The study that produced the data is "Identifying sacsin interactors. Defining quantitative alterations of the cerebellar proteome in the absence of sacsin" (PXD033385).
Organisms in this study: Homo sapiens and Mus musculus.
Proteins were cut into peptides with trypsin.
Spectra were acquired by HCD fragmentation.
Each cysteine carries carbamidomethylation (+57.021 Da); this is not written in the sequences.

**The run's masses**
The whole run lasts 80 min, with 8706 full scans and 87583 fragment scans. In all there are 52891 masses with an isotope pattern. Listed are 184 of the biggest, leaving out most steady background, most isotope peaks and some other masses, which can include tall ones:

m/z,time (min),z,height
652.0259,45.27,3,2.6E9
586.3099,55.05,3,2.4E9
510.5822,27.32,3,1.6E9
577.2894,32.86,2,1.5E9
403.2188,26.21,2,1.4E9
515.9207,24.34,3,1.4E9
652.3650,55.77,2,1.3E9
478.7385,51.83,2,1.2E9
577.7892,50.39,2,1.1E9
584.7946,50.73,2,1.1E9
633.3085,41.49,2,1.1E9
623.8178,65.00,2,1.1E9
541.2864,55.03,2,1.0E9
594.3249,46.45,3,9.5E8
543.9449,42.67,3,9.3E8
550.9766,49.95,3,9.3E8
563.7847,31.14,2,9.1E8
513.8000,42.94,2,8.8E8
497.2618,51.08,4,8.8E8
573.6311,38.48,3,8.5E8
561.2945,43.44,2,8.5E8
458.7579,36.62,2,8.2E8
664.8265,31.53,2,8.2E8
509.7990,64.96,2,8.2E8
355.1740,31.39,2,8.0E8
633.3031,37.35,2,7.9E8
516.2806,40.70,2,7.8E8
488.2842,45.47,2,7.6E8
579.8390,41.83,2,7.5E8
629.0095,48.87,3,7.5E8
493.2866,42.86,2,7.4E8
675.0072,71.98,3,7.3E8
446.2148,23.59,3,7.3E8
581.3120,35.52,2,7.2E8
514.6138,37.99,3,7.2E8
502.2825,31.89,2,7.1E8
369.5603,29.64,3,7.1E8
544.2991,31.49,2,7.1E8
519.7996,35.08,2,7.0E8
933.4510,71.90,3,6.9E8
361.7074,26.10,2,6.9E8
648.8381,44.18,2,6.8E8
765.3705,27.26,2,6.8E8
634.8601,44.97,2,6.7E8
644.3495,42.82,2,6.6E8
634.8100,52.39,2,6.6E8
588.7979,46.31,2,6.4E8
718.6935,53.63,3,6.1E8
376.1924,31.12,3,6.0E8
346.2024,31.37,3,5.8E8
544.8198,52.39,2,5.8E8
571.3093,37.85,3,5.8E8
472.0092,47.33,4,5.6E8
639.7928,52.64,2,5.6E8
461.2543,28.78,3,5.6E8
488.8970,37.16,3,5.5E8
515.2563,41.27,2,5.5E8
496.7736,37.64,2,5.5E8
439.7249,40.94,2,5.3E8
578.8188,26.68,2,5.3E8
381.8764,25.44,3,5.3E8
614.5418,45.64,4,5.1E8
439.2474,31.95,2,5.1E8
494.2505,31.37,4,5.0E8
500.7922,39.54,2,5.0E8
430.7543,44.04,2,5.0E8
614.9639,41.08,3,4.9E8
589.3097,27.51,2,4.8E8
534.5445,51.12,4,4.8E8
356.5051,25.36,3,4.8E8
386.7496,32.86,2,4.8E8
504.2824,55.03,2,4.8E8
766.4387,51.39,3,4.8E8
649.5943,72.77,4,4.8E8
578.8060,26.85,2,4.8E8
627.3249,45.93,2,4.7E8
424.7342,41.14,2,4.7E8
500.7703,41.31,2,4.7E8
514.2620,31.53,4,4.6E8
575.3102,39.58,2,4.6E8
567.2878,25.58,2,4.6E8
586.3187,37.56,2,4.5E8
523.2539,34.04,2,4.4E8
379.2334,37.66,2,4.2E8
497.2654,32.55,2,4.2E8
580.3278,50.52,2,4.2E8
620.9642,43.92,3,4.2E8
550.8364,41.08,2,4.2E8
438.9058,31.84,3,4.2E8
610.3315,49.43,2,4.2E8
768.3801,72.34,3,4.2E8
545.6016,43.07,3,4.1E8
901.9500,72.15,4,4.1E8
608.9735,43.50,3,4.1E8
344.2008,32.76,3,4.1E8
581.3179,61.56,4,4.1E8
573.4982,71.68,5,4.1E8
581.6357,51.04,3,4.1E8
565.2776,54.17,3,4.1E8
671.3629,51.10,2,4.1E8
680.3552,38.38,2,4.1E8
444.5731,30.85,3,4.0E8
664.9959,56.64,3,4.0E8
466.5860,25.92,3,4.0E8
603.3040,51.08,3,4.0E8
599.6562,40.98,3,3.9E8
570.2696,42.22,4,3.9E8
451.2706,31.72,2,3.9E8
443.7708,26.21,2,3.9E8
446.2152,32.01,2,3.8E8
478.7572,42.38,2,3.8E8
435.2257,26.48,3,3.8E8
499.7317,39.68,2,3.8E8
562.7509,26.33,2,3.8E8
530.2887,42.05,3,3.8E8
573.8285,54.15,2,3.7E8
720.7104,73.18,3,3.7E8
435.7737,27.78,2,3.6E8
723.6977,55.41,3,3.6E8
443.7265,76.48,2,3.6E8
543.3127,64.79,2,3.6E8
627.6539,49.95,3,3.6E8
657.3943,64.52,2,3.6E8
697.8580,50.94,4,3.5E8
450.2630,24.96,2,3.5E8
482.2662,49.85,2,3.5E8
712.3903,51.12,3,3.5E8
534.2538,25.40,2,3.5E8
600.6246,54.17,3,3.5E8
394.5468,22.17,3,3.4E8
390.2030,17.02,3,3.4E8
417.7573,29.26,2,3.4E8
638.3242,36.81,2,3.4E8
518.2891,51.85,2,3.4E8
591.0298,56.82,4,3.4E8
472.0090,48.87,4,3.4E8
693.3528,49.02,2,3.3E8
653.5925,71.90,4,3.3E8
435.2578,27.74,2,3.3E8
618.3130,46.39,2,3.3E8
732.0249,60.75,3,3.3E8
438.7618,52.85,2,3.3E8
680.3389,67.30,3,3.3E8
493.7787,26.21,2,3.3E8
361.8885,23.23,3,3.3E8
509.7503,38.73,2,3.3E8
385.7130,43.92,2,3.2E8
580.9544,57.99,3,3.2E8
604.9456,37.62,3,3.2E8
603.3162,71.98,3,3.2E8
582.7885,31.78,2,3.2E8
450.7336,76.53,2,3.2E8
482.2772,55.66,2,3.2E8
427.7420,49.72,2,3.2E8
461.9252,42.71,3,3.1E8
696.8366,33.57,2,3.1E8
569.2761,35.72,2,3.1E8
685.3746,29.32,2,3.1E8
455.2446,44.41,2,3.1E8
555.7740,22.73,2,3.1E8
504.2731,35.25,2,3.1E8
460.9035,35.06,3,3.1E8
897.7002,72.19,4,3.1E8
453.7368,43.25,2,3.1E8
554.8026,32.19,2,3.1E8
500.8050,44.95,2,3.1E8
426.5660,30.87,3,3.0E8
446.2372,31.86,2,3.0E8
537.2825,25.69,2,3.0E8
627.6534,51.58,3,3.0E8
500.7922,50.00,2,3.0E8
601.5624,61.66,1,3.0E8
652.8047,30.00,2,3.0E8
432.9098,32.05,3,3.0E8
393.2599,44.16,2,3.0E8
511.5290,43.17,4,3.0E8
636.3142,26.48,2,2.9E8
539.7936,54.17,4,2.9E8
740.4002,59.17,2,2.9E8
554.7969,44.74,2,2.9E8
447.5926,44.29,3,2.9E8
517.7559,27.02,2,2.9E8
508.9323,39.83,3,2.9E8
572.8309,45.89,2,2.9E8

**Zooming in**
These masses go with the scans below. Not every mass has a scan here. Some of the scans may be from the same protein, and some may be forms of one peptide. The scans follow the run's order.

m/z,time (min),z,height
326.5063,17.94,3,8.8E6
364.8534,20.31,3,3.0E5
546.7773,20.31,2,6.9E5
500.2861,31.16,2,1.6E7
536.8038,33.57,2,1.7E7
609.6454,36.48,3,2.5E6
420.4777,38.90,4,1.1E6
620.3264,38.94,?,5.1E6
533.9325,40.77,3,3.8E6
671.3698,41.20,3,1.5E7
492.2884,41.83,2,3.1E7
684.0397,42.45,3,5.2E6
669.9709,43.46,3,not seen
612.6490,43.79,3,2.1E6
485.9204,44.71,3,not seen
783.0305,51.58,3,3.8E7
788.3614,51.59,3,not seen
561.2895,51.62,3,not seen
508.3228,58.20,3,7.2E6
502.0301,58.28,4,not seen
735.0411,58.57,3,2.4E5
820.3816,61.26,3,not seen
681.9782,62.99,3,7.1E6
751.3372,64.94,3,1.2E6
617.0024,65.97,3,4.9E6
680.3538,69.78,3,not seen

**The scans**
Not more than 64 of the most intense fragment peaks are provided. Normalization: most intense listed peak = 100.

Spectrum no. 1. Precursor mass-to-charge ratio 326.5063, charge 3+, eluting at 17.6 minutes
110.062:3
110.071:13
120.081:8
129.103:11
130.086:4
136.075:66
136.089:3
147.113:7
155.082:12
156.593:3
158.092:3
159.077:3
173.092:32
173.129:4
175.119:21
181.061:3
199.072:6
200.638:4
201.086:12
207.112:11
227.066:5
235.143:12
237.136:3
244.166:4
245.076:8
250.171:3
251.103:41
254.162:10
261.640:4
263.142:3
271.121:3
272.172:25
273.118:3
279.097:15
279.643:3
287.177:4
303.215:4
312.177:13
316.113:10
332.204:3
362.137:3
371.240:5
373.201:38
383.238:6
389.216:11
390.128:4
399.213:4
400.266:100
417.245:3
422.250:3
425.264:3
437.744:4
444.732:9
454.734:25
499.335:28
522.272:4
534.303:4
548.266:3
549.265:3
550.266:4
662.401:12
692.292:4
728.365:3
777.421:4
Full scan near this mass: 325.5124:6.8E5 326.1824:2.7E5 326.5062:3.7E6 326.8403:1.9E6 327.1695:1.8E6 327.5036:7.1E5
Putative peptide: EAETFRPK 75%
Assigned peaks: 147.113 -> y1 | 244.166 -> y2 | 400.266 -> y3 | 200.638 -> y3(2+) | 777.421 -> y6 | 389.216 -> y6(2+) | 201.086 -> b2 | 129.103 -> y1-H2O | 130.086 -> y1-NH3 | 383.238 -> y3-NH3 | 173.092 -> a2 | 120.081 -> F immonium

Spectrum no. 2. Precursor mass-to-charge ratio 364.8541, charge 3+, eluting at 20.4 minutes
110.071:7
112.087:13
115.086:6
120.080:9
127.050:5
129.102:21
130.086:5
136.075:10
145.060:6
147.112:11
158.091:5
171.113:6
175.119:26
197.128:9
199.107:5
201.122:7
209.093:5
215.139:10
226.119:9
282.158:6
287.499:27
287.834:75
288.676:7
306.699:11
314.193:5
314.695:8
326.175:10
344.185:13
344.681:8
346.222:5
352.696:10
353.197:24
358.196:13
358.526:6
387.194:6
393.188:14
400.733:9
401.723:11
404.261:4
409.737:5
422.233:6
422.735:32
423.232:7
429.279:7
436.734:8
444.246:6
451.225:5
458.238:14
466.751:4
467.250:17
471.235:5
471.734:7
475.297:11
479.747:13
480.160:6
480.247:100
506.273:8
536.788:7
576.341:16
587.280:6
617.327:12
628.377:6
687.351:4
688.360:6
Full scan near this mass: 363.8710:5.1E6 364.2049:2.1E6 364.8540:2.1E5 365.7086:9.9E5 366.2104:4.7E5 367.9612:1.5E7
Putative peptide: RTEAELSMR 90%
Assigned peaks: 175.119 -> y1 | 393.188 -> y3 | 506.273 -> y4 | 387.194 -> b3 | 458.238 -> b4 | 587.280 -> b5 | 158.091 -> y1-NH3 | 344.681 -> y6-H2O(2+) | 112.087 -> R-NH3 immonium

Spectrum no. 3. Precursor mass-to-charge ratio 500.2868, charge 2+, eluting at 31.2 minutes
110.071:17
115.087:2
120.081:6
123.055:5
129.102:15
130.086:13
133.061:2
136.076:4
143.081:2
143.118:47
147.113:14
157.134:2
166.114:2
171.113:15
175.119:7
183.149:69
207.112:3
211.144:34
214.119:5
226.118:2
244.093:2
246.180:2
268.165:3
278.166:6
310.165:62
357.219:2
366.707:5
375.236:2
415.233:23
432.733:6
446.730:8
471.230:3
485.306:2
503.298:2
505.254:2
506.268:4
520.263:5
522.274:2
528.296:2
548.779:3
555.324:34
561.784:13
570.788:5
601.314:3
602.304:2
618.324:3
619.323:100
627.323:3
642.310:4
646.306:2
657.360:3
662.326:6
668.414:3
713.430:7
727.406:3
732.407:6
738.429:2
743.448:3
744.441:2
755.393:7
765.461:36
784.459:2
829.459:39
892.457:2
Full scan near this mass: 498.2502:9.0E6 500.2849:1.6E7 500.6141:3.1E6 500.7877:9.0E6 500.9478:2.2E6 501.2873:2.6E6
Putative peptide: AVPLPM[Oxidation]TVR 70% / AVPLP[Oxidation]MTVR 5%
The site of the modification is ambiguous.
Assigned peaks for the first candidate: 175.119 -> y1 | 375.236 -> y3 | 522.274 -> y4 | 619.323 -> y5 | 310.165 -> y5(2+) | 732.407 -> y6 | 366.707 -> y6(2+) | 829.459 -> y7 | 415.233 -> y7(2+) | 171.113 -> b2 | 268.165 -> b3 | 555.324 -> y5-CH4SO | 601.314 -> y5-H2O | 278.166 -> y5-CH4SO(2+) | 765.461 -> y7-CH4SO | 143.118 -> a2 | 183.149 -> int. PL-CO | 211.144 -> int. PL

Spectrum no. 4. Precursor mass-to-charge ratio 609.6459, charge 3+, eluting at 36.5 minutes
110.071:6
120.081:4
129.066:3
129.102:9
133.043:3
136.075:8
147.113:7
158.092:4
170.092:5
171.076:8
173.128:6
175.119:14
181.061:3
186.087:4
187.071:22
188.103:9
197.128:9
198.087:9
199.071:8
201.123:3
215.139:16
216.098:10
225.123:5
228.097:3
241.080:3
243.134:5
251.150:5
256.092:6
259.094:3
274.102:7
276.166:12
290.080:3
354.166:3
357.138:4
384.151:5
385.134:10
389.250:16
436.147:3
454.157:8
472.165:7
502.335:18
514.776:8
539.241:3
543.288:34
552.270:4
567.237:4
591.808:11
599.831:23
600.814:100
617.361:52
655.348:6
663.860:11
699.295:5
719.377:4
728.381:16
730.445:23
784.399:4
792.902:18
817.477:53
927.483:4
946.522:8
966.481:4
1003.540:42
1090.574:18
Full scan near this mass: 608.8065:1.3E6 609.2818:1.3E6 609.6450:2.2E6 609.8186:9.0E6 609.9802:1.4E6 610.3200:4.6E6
Putative peptide: ELEEQLGPVAEETRAR 90%
Assigned peaks: 175.119 -> y1 | 514.776 -> y9(2+) | 543.288 -> y10(2+) | 599.831 -> y11(2+) | 663.860 -> y12(2+) | 728.381 -> y13(2+) | 792.902 -> y14(2+) | 243.134 -> b2 | 158.092 -> y1-NH3 | 655.348 -> y12-NH3(2+) | 719.377 -> y13-H2O(2+) | 225.123 -> b2-H2O | 354.166 -> b3-H2O | 215.139 -> a2
Likely interfering peptide: QSGESIDIITR/2 at m/z 609.82, with 216.098 -> b2 | 276.166 -> y2 | 389.250 -> y3 | 502.335 -> y4 | 617.361 -> y5 | 730.445 -> y6 | 817.477 -> y7 | 946.522 -> y8 | 1003.540 -> y9 | 1090.574 -> y10

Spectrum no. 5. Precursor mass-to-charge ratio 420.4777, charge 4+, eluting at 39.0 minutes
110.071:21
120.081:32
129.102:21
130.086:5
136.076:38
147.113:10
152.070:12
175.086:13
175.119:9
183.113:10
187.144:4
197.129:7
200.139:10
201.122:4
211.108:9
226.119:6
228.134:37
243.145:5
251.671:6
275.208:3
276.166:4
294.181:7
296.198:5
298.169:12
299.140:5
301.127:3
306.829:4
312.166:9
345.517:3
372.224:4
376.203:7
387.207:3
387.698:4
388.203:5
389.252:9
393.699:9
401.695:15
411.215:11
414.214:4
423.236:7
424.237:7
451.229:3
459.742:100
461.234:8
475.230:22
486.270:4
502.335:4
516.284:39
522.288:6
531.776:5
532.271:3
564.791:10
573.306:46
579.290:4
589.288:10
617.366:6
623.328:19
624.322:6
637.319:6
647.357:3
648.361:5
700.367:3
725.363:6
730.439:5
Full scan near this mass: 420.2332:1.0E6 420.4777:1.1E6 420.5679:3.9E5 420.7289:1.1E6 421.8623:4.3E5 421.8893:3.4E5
Putative peptide: no reliable match

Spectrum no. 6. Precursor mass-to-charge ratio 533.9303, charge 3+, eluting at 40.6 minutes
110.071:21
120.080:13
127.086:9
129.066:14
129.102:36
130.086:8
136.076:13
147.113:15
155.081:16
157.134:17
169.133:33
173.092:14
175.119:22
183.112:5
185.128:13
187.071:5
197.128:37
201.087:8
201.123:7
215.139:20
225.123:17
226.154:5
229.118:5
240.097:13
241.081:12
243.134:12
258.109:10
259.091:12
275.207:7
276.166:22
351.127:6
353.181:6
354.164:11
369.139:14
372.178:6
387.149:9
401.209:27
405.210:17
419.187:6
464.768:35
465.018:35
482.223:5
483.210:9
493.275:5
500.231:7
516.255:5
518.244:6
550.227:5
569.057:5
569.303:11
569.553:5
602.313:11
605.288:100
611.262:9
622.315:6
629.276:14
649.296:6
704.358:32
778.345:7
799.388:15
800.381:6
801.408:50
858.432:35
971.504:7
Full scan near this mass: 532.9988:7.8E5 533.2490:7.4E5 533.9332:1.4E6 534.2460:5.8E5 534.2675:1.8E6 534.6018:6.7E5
Compared with scan 4, the neutral mass is about 227.15 Da lighter. Shared peaks include scan 4's b2 and y1. Moved by the same mass, divided by the ion's charge: that scan's y9(2+) to 401.209 (y7(2+) here).
Putative peptide: ELEEQLGPVAEETR 99%
Assigned peaks: 175.119 -> y1 | 276.166 -> y2 | 405.210 -> y3 | 605.288 -> y5 | 704.358 -> y6 | 801.408 -> y7 | 401.209 -> y7(2+) | 858.432 -> y8 | 971.504 -> y9 | 243.134 -> b2 | 372.178 -> b3 | 629.276 -> b5 | 799.388 -> b7 | 225.123 -> b2-H2O | 354.164 -> b3-H2O | 483.210 -> b4-H2O | 611.262 -> b5-H2O | 215.139 -> a2 | 127.086 -> int. GP-CO | 155.081 -> int. GP | 169.133 -> int. PV-CO | 173.092 -> int. AE-CO | 197.128 -> int. PV | 201.087 -> int. AE | 240.097 -> int. EQ-H2O | 241.081 -> int. EE-H2O | 258.109 -> int. EQ | 259.091 -> int. EE | 369.139 -> int. EEQ-H2O | 387.149 -> int. EEQ | 500.231 -> int. LEEQ

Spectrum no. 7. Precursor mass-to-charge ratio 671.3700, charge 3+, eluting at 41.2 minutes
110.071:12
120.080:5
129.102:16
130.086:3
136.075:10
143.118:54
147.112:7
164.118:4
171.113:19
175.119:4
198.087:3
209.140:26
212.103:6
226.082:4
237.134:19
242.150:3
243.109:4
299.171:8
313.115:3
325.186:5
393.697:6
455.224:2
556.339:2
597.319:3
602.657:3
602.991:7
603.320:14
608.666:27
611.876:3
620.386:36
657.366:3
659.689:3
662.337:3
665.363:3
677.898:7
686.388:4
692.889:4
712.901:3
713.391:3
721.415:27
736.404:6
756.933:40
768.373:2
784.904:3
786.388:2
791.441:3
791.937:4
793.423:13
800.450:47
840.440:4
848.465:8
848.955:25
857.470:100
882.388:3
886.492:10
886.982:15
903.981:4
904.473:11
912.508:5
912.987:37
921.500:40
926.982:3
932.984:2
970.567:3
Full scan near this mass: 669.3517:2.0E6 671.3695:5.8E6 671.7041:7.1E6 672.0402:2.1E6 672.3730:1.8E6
Putative peptide: GLQNSASDLRGQLQQLRK 99%
Assigned peaks: 147.112 -> y1 | 620.386 -> y10(2+) | 677.898 -> y11(2+) | 721.415 -> y12(2+) | 756.933 -> y13(2+) | 800.450 -> y14(2+) | 857.470 -> y15(2+) | 921.500 -> y16(2+) | 171.113 -> b2 | 299.171 -> b3 | 129.102 -> y1-H2O | 130.086 -> y1-NH3 | 611.876 -> y10-NH3(2+) | 712.901 -> y12-NH3(2+) | 791.441 -> y14-H2O(2+) | 791.937 -> y14-NH3(2+) | 848.465 -> y15-H2O(2+) | 848.955 -> y15-NH3(2+) | 912.987 -> y16-NH3(2+) | 662.337 -> b13-NH3(2+) | 143.118 -> a2 | 665.363 -> parent-H2O(3+) | 242.150 -> int. LQ | 243.109 -> int. QN

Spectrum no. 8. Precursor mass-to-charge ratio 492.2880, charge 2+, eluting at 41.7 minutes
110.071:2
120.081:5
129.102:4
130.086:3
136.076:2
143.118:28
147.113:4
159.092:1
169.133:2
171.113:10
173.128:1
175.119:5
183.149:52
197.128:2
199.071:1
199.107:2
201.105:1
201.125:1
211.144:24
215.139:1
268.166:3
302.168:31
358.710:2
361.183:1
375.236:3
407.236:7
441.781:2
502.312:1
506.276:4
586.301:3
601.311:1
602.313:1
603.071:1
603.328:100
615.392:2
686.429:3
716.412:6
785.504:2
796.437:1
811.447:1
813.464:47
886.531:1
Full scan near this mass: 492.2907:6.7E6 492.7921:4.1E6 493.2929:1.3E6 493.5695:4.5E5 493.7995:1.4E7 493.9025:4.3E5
Putative peptide: AVPLPMTVR 99%
Assigned peaks: 175.119 -> y1 | 375.236 -> y3 | 506.276 -> y4 | 603.328 -> y5 | 302.168 -> y5(2+) | 716.412 -> y6 | 358.710 -> y6(2+) | 813.464 -> y7 | 407.236 -> y7(2+) | 171.113 -> b2 | 268.166 -> b3 | 586.301 -> y5-NH3 | 796.437 -> y7-NH3 | 143.118 -> a2 | 169.133 -> int. VP-CO | 173.128 -> int. TV-CO | 183.149 -> int. PL-CO | 197.128 -> int. VP | 201.125 -> int. TV | 211.144 -> int. PL

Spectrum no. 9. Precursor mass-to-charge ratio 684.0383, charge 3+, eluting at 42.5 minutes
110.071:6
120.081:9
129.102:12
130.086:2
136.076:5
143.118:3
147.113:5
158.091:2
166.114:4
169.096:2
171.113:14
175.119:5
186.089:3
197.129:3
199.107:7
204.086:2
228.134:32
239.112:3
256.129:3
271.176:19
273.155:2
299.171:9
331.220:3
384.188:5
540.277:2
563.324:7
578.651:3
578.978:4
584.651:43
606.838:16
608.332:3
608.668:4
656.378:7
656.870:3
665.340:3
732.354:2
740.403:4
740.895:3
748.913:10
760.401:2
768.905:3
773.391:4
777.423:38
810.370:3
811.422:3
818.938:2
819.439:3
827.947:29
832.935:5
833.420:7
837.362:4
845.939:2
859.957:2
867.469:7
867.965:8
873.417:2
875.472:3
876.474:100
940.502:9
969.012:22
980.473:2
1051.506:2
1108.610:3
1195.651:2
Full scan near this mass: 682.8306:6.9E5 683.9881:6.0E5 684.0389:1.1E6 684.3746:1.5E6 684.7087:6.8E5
Putative peptide: LGGAPTGQGVSPSPSAILERR 99%
Assigned peaks: 175.119 -> y1 | 331.220 -> y2 | 166.114 -> y2(2+) | 563.324 -> y10(2+) | 606.838 -> y11(2+) | 656.378 -> y12(2+) | 748.913 -> y14(2+) | 777.423 -> y15(2+) | 827.947 -> y16(2+) | 876.474 -> y17(2+) | 608.332 -> y18(3+) | 940.502 -> y19(2+) | 969.012 -> y20(2+) | 171.113 -> b2 | 228.134 -> b3 | 299.171 -> b4 | 158.091 -> y1-NH3 | 1108.610 -> y10-NH3 | 1195.651 -> y11-NH3 | 740.403 -> y14-NH3(2+) | 768.905 -> y15-NH3(2+) | 818.938 -> y16-H2O(2+) | 819.439 -> y16-NH3(2+) | 867.469 -> y17-H2O(2+) | 867.965 -> y17-NH3(2+) | 143.118 -> a2 | 271.176 -> a4 | 169.096 -> int. AP | 186.089 -> int. GQ | 199.107 -> int. PT | 256.129 -> int. PTG | 384.188 -> int. PTGQ | 540.277 -> int. PTGQGV | 608.668 -> y18(3+) iso1

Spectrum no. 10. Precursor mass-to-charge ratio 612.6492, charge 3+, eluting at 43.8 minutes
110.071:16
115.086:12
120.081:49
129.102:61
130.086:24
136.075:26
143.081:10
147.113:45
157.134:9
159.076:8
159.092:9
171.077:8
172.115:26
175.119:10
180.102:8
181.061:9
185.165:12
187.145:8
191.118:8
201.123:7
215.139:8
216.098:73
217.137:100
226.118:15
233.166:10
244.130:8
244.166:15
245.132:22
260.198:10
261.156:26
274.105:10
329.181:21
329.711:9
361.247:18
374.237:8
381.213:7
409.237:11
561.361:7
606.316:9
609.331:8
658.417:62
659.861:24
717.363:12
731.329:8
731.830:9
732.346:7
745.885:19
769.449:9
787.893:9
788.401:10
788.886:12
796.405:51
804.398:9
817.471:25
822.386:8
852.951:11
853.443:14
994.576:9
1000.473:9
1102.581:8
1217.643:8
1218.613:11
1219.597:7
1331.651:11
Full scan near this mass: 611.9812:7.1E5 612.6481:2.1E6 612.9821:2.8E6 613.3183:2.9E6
Putative peptide: MLTGDTPVTRGDAFLNK 99%
Assigned peaks: 147.113 -> y1 | 261.156 -> y2 | 374.237 -> y3 | 1217.643 -> y11 | 609.331 -> y11(2+) | 659.861 -> y12(2+) | 717.363 -> y13(2+) | 745.885 -> y14(2+) | 796.405 -> y15(2+) | 852.951 -> y16(2+) | 245.132 -> b2 | 788.401 -> b15(2+) | 129.102 -> y1-H2O | 130.086 -> y1-NH3 | 244.130 -> y2-NH3 | 1102.581 -> y10-H2O | 787.893 -> y15-NH3(2+) | 217.137 -> a2 | 274.105 -> int. TGD | 120.081 -> F immonium

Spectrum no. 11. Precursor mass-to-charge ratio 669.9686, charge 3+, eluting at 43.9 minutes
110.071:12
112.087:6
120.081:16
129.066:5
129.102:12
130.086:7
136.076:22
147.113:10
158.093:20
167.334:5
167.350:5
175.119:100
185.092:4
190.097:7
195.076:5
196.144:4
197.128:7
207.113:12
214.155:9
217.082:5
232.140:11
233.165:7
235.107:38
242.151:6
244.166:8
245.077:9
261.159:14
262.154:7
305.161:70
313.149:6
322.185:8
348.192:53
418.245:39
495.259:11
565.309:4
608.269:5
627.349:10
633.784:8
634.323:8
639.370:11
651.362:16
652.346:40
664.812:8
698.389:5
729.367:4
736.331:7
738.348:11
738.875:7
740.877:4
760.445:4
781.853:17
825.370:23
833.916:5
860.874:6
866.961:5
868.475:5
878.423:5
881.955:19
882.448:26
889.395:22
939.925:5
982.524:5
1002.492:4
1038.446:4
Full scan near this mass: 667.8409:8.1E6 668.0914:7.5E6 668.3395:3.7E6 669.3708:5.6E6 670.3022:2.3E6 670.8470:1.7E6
Putative peptide: ETGASSFLCRYPEYDGR 99%
Assigned peaks: 175.119 -> y1 | 232.140 -> y2 | 736.331 -> y6 | 608.269 -> y9(2+) | 664.812 -> y10(2+) | 738.348 -> y11(2+) | 781.853 -> y12(2+) | 825.370 -> y13(2+) | 889.395 -> y15(2+) | 939.925 -> y16(2+) | 158.093 -> y1-NH3 | 1038.446 -> y8-NH3 | 348.192 -> int. SFL | 112.087 -> R-NH3 immonium | 120.081 -> F immonium | 136.076 -> Y immonium

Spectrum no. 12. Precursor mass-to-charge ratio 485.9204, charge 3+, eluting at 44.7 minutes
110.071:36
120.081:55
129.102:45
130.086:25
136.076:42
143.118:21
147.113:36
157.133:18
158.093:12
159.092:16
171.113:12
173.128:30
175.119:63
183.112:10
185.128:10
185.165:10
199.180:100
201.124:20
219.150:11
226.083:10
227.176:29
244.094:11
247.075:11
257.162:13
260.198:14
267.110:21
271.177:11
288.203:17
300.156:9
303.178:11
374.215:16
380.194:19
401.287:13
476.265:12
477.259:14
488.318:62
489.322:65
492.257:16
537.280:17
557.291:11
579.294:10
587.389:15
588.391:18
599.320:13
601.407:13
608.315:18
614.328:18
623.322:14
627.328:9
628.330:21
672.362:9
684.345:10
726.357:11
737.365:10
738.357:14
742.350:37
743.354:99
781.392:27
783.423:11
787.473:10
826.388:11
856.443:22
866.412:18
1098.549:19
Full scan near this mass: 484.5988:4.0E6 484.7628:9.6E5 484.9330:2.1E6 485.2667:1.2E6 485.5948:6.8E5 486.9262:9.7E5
Putative peptide: IIMDEAALHLSDK 99%
Assigned peaks: 147.113 -> y1 | 599.320 -> y5 | 300.156 -> y5(2+) | 783.423 -> y7 | 492.257 -> y9(2+) | 1098.549 -> y10 | 227.176 -> b2 | 129.102 -> y1-H2O | 130.086 -> y1-NH3 | 726.357 -> b7-H2O | 199.180 -> a2 | 110.071 -> H immonium
Likely interfering peptide: EHLIENEVSILR/3 at m/z 484.60, with 175.119 -> y1 | 267.110 -> b2 | 288.203 -> y2 | 380.194 -> b3 | 401.287 -> y3 | 488.318 -> y4 | 587.389 -> y5

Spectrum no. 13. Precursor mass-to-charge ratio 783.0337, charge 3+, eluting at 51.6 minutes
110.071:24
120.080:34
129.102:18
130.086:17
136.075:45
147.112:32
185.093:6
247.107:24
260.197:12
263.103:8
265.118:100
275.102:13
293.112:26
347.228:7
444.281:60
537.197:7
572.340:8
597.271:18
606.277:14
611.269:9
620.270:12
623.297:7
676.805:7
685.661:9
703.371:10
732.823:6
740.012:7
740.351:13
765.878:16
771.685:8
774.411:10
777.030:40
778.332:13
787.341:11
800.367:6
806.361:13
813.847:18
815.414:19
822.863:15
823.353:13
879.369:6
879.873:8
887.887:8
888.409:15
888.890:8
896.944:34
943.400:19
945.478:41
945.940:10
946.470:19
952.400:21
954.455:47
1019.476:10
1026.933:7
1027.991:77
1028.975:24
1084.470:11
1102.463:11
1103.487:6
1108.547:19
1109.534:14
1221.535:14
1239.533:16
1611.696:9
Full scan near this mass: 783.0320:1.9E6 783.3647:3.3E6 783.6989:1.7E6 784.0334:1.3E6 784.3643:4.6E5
Putative peptide: EYFDYVREHYGNAMQPSIK 99%
Assigned peaks: 147.112 -> y1 | 260.197 -> y2 | 347.228 -> y3 | 444.281 -> y4 | 572.340 -> y5 | 703.371 -> y6 | 774.411 -> y7 | 945.478 -> y9 | 1108.547 -> y10 | 623.297 -> y11(2+) | 765.878 -> y13(2+) | 815.414 -> y14(2+) | 896.944 -> y15(2+) | 954.455 -> y16(2+) | 1027.991 -> y17(2+) | 685.661 -> y17(3+) | 1109.534 -> y18(2+) | 740.012 -> y18(3+) | 293.112 -> b2 | 1102.463 -> b8 | 1239.533 -> b9 | 620.270 -> b9(2+) | 787.341 -> b12(2+) | 822.863 -> b13(2+) | 952.400 -> b15(2+) | 129.102 -> y1-H2O | 130.086 -> y1-NH3 | 945.940 -> y16-NH3(2+) | 1019.476 -> y17-NH3(2+) | 275.102 -> b2-H2O | 537.197 -> b4-H2O | 1084.470 -> b8-H2O | 1221.535 -> b9-H2O | 611.269 -> b9-H2O(2+) | 778.332 -> b12-H2O(2+) | 813.847 -> b13-H2O(2+) | 879.369 -> b14-H2O(2+) | 879.873 -> b14-NH3(2+) | 943.400 -> b15-H2O(2+) | 265.118 -> a2 | 777.030 -> parent-H2O(3+) | 185.093 -> int. PS | 263.103 -> int. FD | 110.071 -> H immonium | 120.080 -> F immonium | 136.075 -> Y immonium | 740.351 -> y18(3+) iso1

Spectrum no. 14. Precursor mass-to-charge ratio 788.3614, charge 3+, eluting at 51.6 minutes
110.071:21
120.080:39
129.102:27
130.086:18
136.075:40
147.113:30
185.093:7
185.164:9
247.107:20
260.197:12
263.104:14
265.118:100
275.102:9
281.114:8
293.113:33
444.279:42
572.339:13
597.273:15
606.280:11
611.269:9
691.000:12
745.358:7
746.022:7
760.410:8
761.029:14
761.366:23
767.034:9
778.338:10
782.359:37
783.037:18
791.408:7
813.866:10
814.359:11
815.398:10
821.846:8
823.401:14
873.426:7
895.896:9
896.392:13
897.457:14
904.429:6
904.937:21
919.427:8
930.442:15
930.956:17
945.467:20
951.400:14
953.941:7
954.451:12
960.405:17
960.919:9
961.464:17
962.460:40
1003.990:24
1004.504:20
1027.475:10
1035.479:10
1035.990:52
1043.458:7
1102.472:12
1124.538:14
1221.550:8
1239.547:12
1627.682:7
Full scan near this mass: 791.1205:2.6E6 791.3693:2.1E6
Relative to scan 13, this peptide measures about 15.98 Da heavier. The peaks in common include scan 13's b2, b8, b9, y1, y2, y4 and y5. Moved by the same mass, divided by the ion's charge: that scan's b15(2+) to 960.405, y9 to 961.464, y10 to 1124.538, y14(2+) to 823.401, y15(2+) to 904.937.
Putative peptide: EYFDYVREHYGNAM[Oxidation]QPSIK 99%
Assigned peaks: 147.113 -> y1 | 260.197 -> y2 | 444.279 -> y4 | 572.339 -> y5 | 961.464 -> y9 | 1124.538 -> y10 | 823.401 -> y14(2+) | 904.937 -> y15(2+) | 962.460 -> y16(2+) | 1035.990 -> y17(2+) | 293.113 -> b2 | 1102.472 -> b8 | 1239.547 -> b9 | 896.392 -> b14(2+) | 960.405 -> b15(2+) | 129.102 -> y1-H2O | 130.086 -> y1-NH3 | 791.408 -> y14-CH4SO(2+) | 953.941 -> y16-NH3(2+) | 1003.990 -> y17-CH4SO(2+) | 1027.475 -> y17-NH3(2+) | 275.102 -> b2-H2O | 1221.550 -> b9-H2O | 611.269 -> b9-H2O(2+) | 778.338 -> b12-H2O(2+) | 1627.682 -> b13-NH3 | 813.866 -> b13-H2O(2+) | 814.359 -> b13-NH3(2+) | 951.400 -> b15-H2O(2+) | 1043.458 -> b17-H2O(2+) | 265.118 -> a2 | 767.034 -> parent-CH4SO(3+) | 782.359 -> parent-H2O(3+) | 185.093 -> int. PS | 263.104 -> int. FD | 110.071 -> H immonium | 120.080 -> F immonium | 136.075 -> Y immonium | 954.451 -> y16-NH3(2+) iso1

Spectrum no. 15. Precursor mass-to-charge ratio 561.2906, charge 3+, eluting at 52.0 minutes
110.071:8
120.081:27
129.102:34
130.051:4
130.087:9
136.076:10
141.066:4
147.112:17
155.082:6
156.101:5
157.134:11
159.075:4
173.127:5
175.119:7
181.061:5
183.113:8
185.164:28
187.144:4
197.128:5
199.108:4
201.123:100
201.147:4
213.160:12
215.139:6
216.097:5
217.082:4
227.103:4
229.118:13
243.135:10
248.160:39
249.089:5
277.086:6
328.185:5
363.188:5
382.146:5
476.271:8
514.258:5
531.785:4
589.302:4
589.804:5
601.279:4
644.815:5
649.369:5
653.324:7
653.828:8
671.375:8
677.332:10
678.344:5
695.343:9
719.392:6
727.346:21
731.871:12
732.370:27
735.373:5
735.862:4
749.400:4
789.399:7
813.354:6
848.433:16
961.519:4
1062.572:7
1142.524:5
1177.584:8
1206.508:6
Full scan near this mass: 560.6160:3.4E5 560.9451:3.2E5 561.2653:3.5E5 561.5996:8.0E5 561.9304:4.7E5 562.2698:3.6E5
Putative peptide: unassigned
Part of the spectrum fits: DIM[Oxidation]EDTIEDKLDTK/3 at m/z 561.26, with 147.112 -> y1 | 229.118 -> b2 | 248.160 -> y2 | 363.188 -> y3 | 476.271 -> y4 | 719.392 -> y6 | 848.433 -> y7 | 961.519 -> y8 | 1062.572 -> y9

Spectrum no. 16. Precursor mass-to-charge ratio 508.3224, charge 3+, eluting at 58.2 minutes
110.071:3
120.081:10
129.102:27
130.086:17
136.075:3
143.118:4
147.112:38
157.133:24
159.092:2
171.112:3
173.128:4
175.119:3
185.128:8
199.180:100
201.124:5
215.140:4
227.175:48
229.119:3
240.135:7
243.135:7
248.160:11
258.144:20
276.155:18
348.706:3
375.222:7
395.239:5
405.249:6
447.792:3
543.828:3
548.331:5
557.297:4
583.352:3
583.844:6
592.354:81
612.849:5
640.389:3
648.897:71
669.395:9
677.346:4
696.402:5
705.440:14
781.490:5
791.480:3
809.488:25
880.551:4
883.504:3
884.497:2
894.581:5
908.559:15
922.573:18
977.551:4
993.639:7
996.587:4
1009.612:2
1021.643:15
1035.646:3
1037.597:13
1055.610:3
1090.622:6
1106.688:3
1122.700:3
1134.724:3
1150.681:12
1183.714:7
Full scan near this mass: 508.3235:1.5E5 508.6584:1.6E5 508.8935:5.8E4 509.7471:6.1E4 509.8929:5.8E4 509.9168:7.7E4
Putative peptide: LIIPLREVTIVEK 99%
Assigned peaks: 147.112 -> y1 | 276.155 -> y2 | 375.222 -> y3 | 543.828 -> y9(2+) | 592.354 -> y10(2+) | 395.239 -> y10(3+) | 648.897 -> y11(2+) | 705.440 -> y12(2+) | 227.175 -> b2 | 1035.646 -> b9 | 129.102 -> y1-H2O | 130.086 -> y1-NH3 | 258.144 -> y2-H2O | 583.352 -> y10-H2O(2+) | 583.844 -> y10-NH3(2+) | 640.389 -> y11-NH3(2+) | 199.180 -> a2 | 173.128 -> int. VT-CO | 201.124 -> int. VT | 215.140 -> int. TI | 229.119 -> int. EV | 696.402 -> int. PLREVT

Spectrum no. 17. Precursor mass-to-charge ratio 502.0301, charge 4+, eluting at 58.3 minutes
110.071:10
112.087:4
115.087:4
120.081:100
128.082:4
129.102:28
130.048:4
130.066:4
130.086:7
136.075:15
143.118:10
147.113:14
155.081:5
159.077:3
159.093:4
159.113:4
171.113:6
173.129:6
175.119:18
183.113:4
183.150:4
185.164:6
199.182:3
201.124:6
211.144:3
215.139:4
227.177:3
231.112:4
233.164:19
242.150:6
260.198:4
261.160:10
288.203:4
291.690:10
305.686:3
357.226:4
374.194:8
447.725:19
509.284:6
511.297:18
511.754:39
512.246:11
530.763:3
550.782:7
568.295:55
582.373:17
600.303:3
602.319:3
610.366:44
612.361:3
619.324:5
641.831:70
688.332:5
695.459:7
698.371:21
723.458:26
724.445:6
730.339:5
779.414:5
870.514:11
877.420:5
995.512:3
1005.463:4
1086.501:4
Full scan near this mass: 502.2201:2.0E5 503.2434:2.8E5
Putative peptide: LRSPGVLFLQFGEETRR 98%
Assigned peaks: 175.119 -> y1 | 374.194 -> y6(2+) | 447.725 -> y7(2+) | 511.754 -> y8(2+) | 568.295 -> y9(2+) | 641.831 -> y10(2+) | 698.371 -> y11(2+) | 357.226 -> b3 | 511.297 -> b5 | 610.366 -> b6 | 305.686 -> b6(2+) | 723.458 -> b7 | 870.514 -> b8 | 730.339 -> y6-NH3 | 877.420 -> y7-NH3 | 1005.463 -> y8-NH3 | 582.373 -> a6 | 695.459 -> a7 | 155.081 -> int. PG | 233.164 -> int. LF-CO | 242.150 -> int. LQ | 261.160 -> int. LF | 112.087 -> R-NH3 immonium | 120.081 -> F immonium

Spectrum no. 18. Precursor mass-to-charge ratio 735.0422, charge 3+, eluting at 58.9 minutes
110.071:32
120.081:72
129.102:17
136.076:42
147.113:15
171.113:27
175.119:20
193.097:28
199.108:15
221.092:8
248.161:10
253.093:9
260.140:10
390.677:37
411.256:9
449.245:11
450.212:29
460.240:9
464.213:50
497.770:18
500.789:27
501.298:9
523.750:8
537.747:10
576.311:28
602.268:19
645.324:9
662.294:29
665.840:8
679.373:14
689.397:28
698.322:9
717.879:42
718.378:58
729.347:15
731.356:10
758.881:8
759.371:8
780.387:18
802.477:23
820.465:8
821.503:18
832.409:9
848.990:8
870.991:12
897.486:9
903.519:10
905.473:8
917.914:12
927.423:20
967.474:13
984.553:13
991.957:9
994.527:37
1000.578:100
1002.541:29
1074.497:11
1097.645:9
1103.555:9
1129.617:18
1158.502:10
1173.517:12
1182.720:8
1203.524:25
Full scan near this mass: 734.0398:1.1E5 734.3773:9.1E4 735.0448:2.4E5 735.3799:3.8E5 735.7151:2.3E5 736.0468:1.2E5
Putative peptide: [Carbamyl]-RHQSGGNFFEPTLLSNVTR 45%
Assigned peaks: 175.119 -> y1 | 576.311 -> y5 | 689.397 -> y6 | 802.477 -> y7 | 903.519 -> y8 | 1000.578 -> y9 | 500.789 -> y9(2+) | 1129.617 -> y10 | 390.677 -> b7(2+) | 927.423 -> b8 | 464.213 -> b8(2+) | 1074.497 -> b9 | 537.747 -> b9(2+) | 1203.524 -> b10 | 602.268 -> b10(2+) | 171.113 -> int. PT-CO | 199.108 -> int. PT | 110.071 -> H immonium | 120.081 -> F immonium

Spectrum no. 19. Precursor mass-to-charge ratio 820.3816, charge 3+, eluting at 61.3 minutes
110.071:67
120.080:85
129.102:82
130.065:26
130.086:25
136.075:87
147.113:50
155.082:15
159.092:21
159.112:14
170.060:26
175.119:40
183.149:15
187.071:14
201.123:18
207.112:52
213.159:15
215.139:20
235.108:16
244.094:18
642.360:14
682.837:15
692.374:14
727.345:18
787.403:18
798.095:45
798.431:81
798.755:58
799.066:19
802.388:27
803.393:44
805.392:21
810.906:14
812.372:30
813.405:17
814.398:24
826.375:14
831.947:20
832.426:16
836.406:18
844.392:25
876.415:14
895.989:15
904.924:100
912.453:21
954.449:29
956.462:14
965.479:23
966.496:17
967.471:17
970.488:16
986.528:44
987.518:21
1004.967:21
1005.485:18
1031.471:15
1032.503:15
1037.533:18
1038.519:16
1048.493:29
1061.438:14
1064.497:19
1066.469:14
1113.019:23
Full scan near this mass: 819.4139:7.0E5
Putative peptide: SFESTVGQGSDTYSYIFRVCR 90%
Assigned peaks: 175.119 -> y1 | 682.837 -> y10(2+) | 812.372 -> y13(2+) | 876.415 -> y14(2+) | 904.924 -> y15(2+) | 954.449 -> y16(2+) | 1004.967 -> y17(2+) | 1048.493 -> y18(2+) | 1113.019 -> y19(2+) | 235.108 -> b2 | 803.393 -> y13-H2O(2+) | 207.112 -> a2 | 120.080 -> F immonium | 136.075 -> Y immonium

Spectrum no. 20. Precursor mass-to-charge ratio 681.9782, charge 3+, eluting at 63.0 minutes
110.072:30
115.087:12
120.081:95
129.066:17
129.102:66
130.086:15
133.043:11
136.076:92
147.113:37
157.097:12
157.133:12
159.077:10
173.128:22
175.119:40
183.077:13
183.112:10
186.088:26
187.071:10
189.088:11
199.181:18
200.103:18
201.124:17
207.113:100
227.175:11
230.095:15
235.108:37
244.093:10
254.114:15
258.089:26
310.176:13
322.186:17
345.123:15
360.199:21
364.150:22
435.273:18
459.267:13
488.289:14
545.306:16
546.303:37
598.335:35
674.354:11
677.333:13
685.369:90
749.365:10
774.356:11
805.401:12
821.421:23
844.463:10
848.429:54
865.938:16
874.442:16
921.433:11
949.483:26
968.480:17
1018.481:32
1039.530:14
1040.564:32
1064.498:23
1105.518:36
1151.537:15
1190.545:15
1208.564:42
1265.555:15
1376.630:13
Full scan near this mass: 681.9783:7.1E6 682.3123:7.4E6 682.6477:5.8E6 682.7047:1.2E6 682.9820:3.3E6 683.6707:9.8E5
Putative peptide: SFESTVGQGSDTYSYIFR 99%
Assigned peaks: 175.119 -> y1 | 322.186 -> y2 | 435.273 -> y3 | 598.335 -> y4 | 685.369 -> y5 | 848.429 -> y6 | 949.483 -> y7 | 1064.498 -> y8 | 1151.537 -> y9 | 1208.564 -> y10 | 235.108 -> b2 | 364.150 -> b3 | 1190.545 -> y10-H2O | 1376.630 -> y12-NH3 | 207.113 -> a2 | 129.102 -> int. VG-CO | 157.097 -> int. VG | 173.128 -> int. TV-CO | 183.112 -> int. TV-H2O | 186.088 -> int. GQ | 189.088 -> int. ST | 201.124 -> int. TV | 120.081 -> F immonium | 136.076 -> Y immonium

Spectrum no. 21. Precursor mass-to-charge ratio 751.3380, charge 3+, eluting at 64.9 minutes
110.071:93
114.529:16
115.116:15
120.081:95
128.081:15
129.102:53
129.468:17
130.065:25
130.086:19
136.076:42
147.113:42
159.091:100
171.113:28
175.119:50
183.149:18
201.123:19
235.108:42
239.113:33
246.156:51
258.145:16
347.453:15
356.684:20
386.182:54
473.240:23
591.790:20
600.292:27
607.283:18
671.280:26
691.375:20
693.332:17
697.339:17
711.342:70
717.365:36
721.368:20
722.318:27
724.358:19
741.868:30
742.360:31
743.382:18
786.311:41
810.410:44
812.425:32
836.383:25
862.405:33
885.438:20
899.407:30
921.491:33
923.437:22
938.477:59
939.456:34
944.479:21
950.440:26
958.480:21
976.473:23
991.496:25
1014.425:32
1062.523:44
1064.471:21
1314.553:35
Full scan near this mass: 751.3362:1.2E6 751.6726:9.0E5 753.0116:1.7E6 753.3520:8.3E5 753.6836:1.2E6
Putative peptide: THFPLDVQWNDLDYM[Oxidation]DAR 99%
Assigned peaks: 175.119 -> y1 | 246.156 -> y2 | 671.280 -> y5 | 786.311 -> y6 | 899.407 -> y7 | 1014.425 -> y8 | 1314.553 -> y10 | 239.113 -> b2 | 386.182 -> b3 | 711.342 -> b6 | 810.410 -> b7 | 938.477 -> b8 | 607.283 -> y5-CH4SO | 693.332 -> b6-H2O | 473.240 -> int. FPLD | 110.071 -> H immonium | 120.081 -> F immonium | 136.076 -> Y immonium | 159.091 -> W immonium

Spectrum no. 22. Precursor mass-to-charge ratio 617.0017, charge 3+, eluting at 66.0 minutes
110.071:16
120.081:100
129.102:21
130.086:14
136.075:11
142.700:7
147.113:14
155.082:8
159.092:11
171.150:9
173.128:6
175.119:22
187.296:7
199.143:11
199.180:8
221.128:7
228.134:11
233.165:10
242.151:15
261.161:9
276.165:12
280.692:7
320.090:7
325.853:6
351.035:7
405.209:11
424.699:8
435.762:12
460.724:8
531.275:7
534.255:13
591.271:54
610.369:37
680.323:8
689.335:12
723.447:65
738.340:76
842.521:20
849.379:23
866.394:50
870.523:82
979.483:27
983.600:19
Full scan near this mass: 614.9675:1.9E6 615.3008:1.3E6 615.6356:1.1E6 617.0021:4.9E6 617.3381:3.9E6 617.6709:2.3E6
Relative to scan 17, this peptide measures about 156.11 Da lighter. The peaks in common include that scan's b6, b7, b8 and y1.
Putative peptide: LRSPGVLFLQFGEETR 99%
Assigned peaks: 175.119 -> y1 | 276.165 -> y2 | 405.209 -> y3 | 534.255 -> y4 | 591.271 -> y5 | 738.340 -> y6 | 866.394 -> y7 | 979.483 -> y8 | 610.369 -> b6 | 723.447 -> b7 | 870.523 -> b8 | 435.762 -> b8(2+) | 983.600 -> b9 | 849.379 -> y7-NH3 | 424.699 -> y7-H2O(2+) | 842.521 -> a8 | 155.082 -> int. PG | 233.165 -> int. LF-CO | 242.151 -> int. LQ | 261.161 -> int. LF | 120.081 -> F immonium

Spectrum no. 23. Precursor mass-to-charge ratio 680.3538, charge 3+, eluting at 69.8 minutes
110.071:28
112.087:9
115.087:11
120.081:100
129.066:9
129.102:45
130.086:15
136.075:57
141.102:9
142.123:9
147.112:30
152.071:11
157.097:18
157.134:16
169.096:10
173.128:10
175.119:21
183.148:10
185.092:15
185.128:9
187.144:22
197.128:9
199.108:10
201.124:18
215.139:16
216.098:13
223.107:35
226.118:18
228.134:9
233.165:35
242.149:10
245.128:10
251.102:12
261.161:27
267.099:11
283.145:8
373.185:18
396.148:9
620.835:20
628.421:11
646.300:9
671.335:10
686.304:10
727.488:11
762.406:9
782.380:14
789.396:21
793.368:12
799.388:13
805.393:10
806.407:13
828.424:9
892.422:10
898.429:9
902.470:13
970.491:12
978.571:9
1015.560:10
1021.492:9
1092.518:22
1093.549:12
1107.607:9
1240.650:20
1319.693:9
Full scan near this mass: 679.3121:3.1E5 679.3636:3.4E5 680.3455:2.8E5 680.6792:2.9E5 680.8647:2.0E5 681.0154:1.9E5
Putative peptide: SPDTGLDLPQLLYHVENK 90%
Assigned peaks: 147.112 -> y1 | 261.161 -> y2 | 789.396 -> y6 | 902.470 -> y7 | 1015.560 -> y8 | 1240.650 -> y10 | 620.835 -> y10(2+) | 185.092 -> b2 | 686.304 -> b7 | 799.388 -> b8 | 129.102 -> y1-H2O | 130.086 -> y1-NH3 | 157.097 -> a2 | 110.071 -> H immonium | 136.075 -> Y immonium

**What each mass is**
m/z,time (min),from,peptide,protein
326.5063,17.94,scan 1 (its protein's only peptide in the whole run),EAETFRPK (uncertain),"Cfap43, if the peptide is right (rests on one peptide)"
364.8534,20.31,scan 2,RTEAELSMR,a variant or close relative of Srcin1
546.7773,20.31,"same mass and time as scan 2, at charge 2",RTEAELSMR,a variant or close relative of Srcin1
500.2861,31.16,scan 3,AVPLPM[Oxidation]TVR (uncertain),"Phyhipl (or a close relative), if the peptide is right"
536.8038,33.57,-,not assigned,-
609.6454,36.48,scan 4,ELEEQLGPVAEETRAR,Apoe
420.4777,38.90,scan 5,not assigned,-
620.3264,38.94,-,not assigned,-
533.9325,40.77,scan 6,ELEEQLGPVAEETR,Apoe
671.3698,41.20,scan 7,GLQNSASDLRGQLQQLRK,a variant or close relative of Srcin1
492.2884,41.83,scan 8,AVPLPMTVR,Phyhipl (or a close relative)
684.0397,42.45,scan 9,LGGAPTGQGVSPSPSAILERR,Srcin1
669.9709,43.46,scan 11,ETGASSFLCRYPEYDGR,Tpp2
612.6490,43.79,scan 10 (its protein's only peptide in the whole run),MLTGDTPVTRGDAFLNK,Abca1 (rests on one peptide)
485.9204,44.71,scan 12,IIMDEAALHLSDK,Atg2b
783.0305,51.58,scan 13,EYFDYVREHYGNAMQPSIK,Phyhipl
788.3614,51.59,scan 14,EYFDYVREHYGNAM[Oxidation]QPSIK,Phyhipl
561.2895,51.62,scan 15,not assigned,-
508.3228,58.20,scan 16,LIIPLREVTIVEK,Tbc1d9b (or a close relative)
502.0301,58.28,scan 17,LRSPGVLFLQFGEETRR,Srcin1
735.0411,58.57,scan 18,[Carbamyl]-RHQSGGNFFEPTLLSNVTR (only a guess),"Aldh5a1, if the peptide is right"
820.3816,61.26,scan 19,SFESTVGQGSDTYSYIFRVCR,M6pr
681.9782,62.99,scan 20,SFESTVGQGSDTYSYIFR,M6pr
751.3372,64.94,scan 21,THFPLDVQWNDLDYM[Oxidation]DAR,Gaa
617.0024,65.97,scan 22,LRSPGVLFLQFGEETR,Srcin1
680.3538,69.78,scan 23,SPDTGLDLPQLLYHVENK,Inpp1

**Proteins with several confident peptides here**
- Scans 2, 7, 9, 17 and 22: 5 peptides of SRC kinase signaling inhibitor 1 (Srcin1, Q9QWI6) or of its close relatives.
- Scans 4 and 6: 2 peptides of Apolipoprotein E (Apoe, P08226). These scans cover residues 87-102 of its 311 residues.
- Scans 8, 13 and 14: 2 peptides of Phytanoyl-CoA hydroxylase-interacting protein-like (Phyhipl, Q8BGT8). These scans cover residues 110-118 and 192-210 of its 375 residues. 1 of the peptides could also come from a close relative. Scan 3 may belong here too.
- Scans 19 and 20: 2 peptides of Cation-dependent mannose-6-phosphate receptor (M6pr, P24668). These scans cover residues 60-80 of its 278 residues.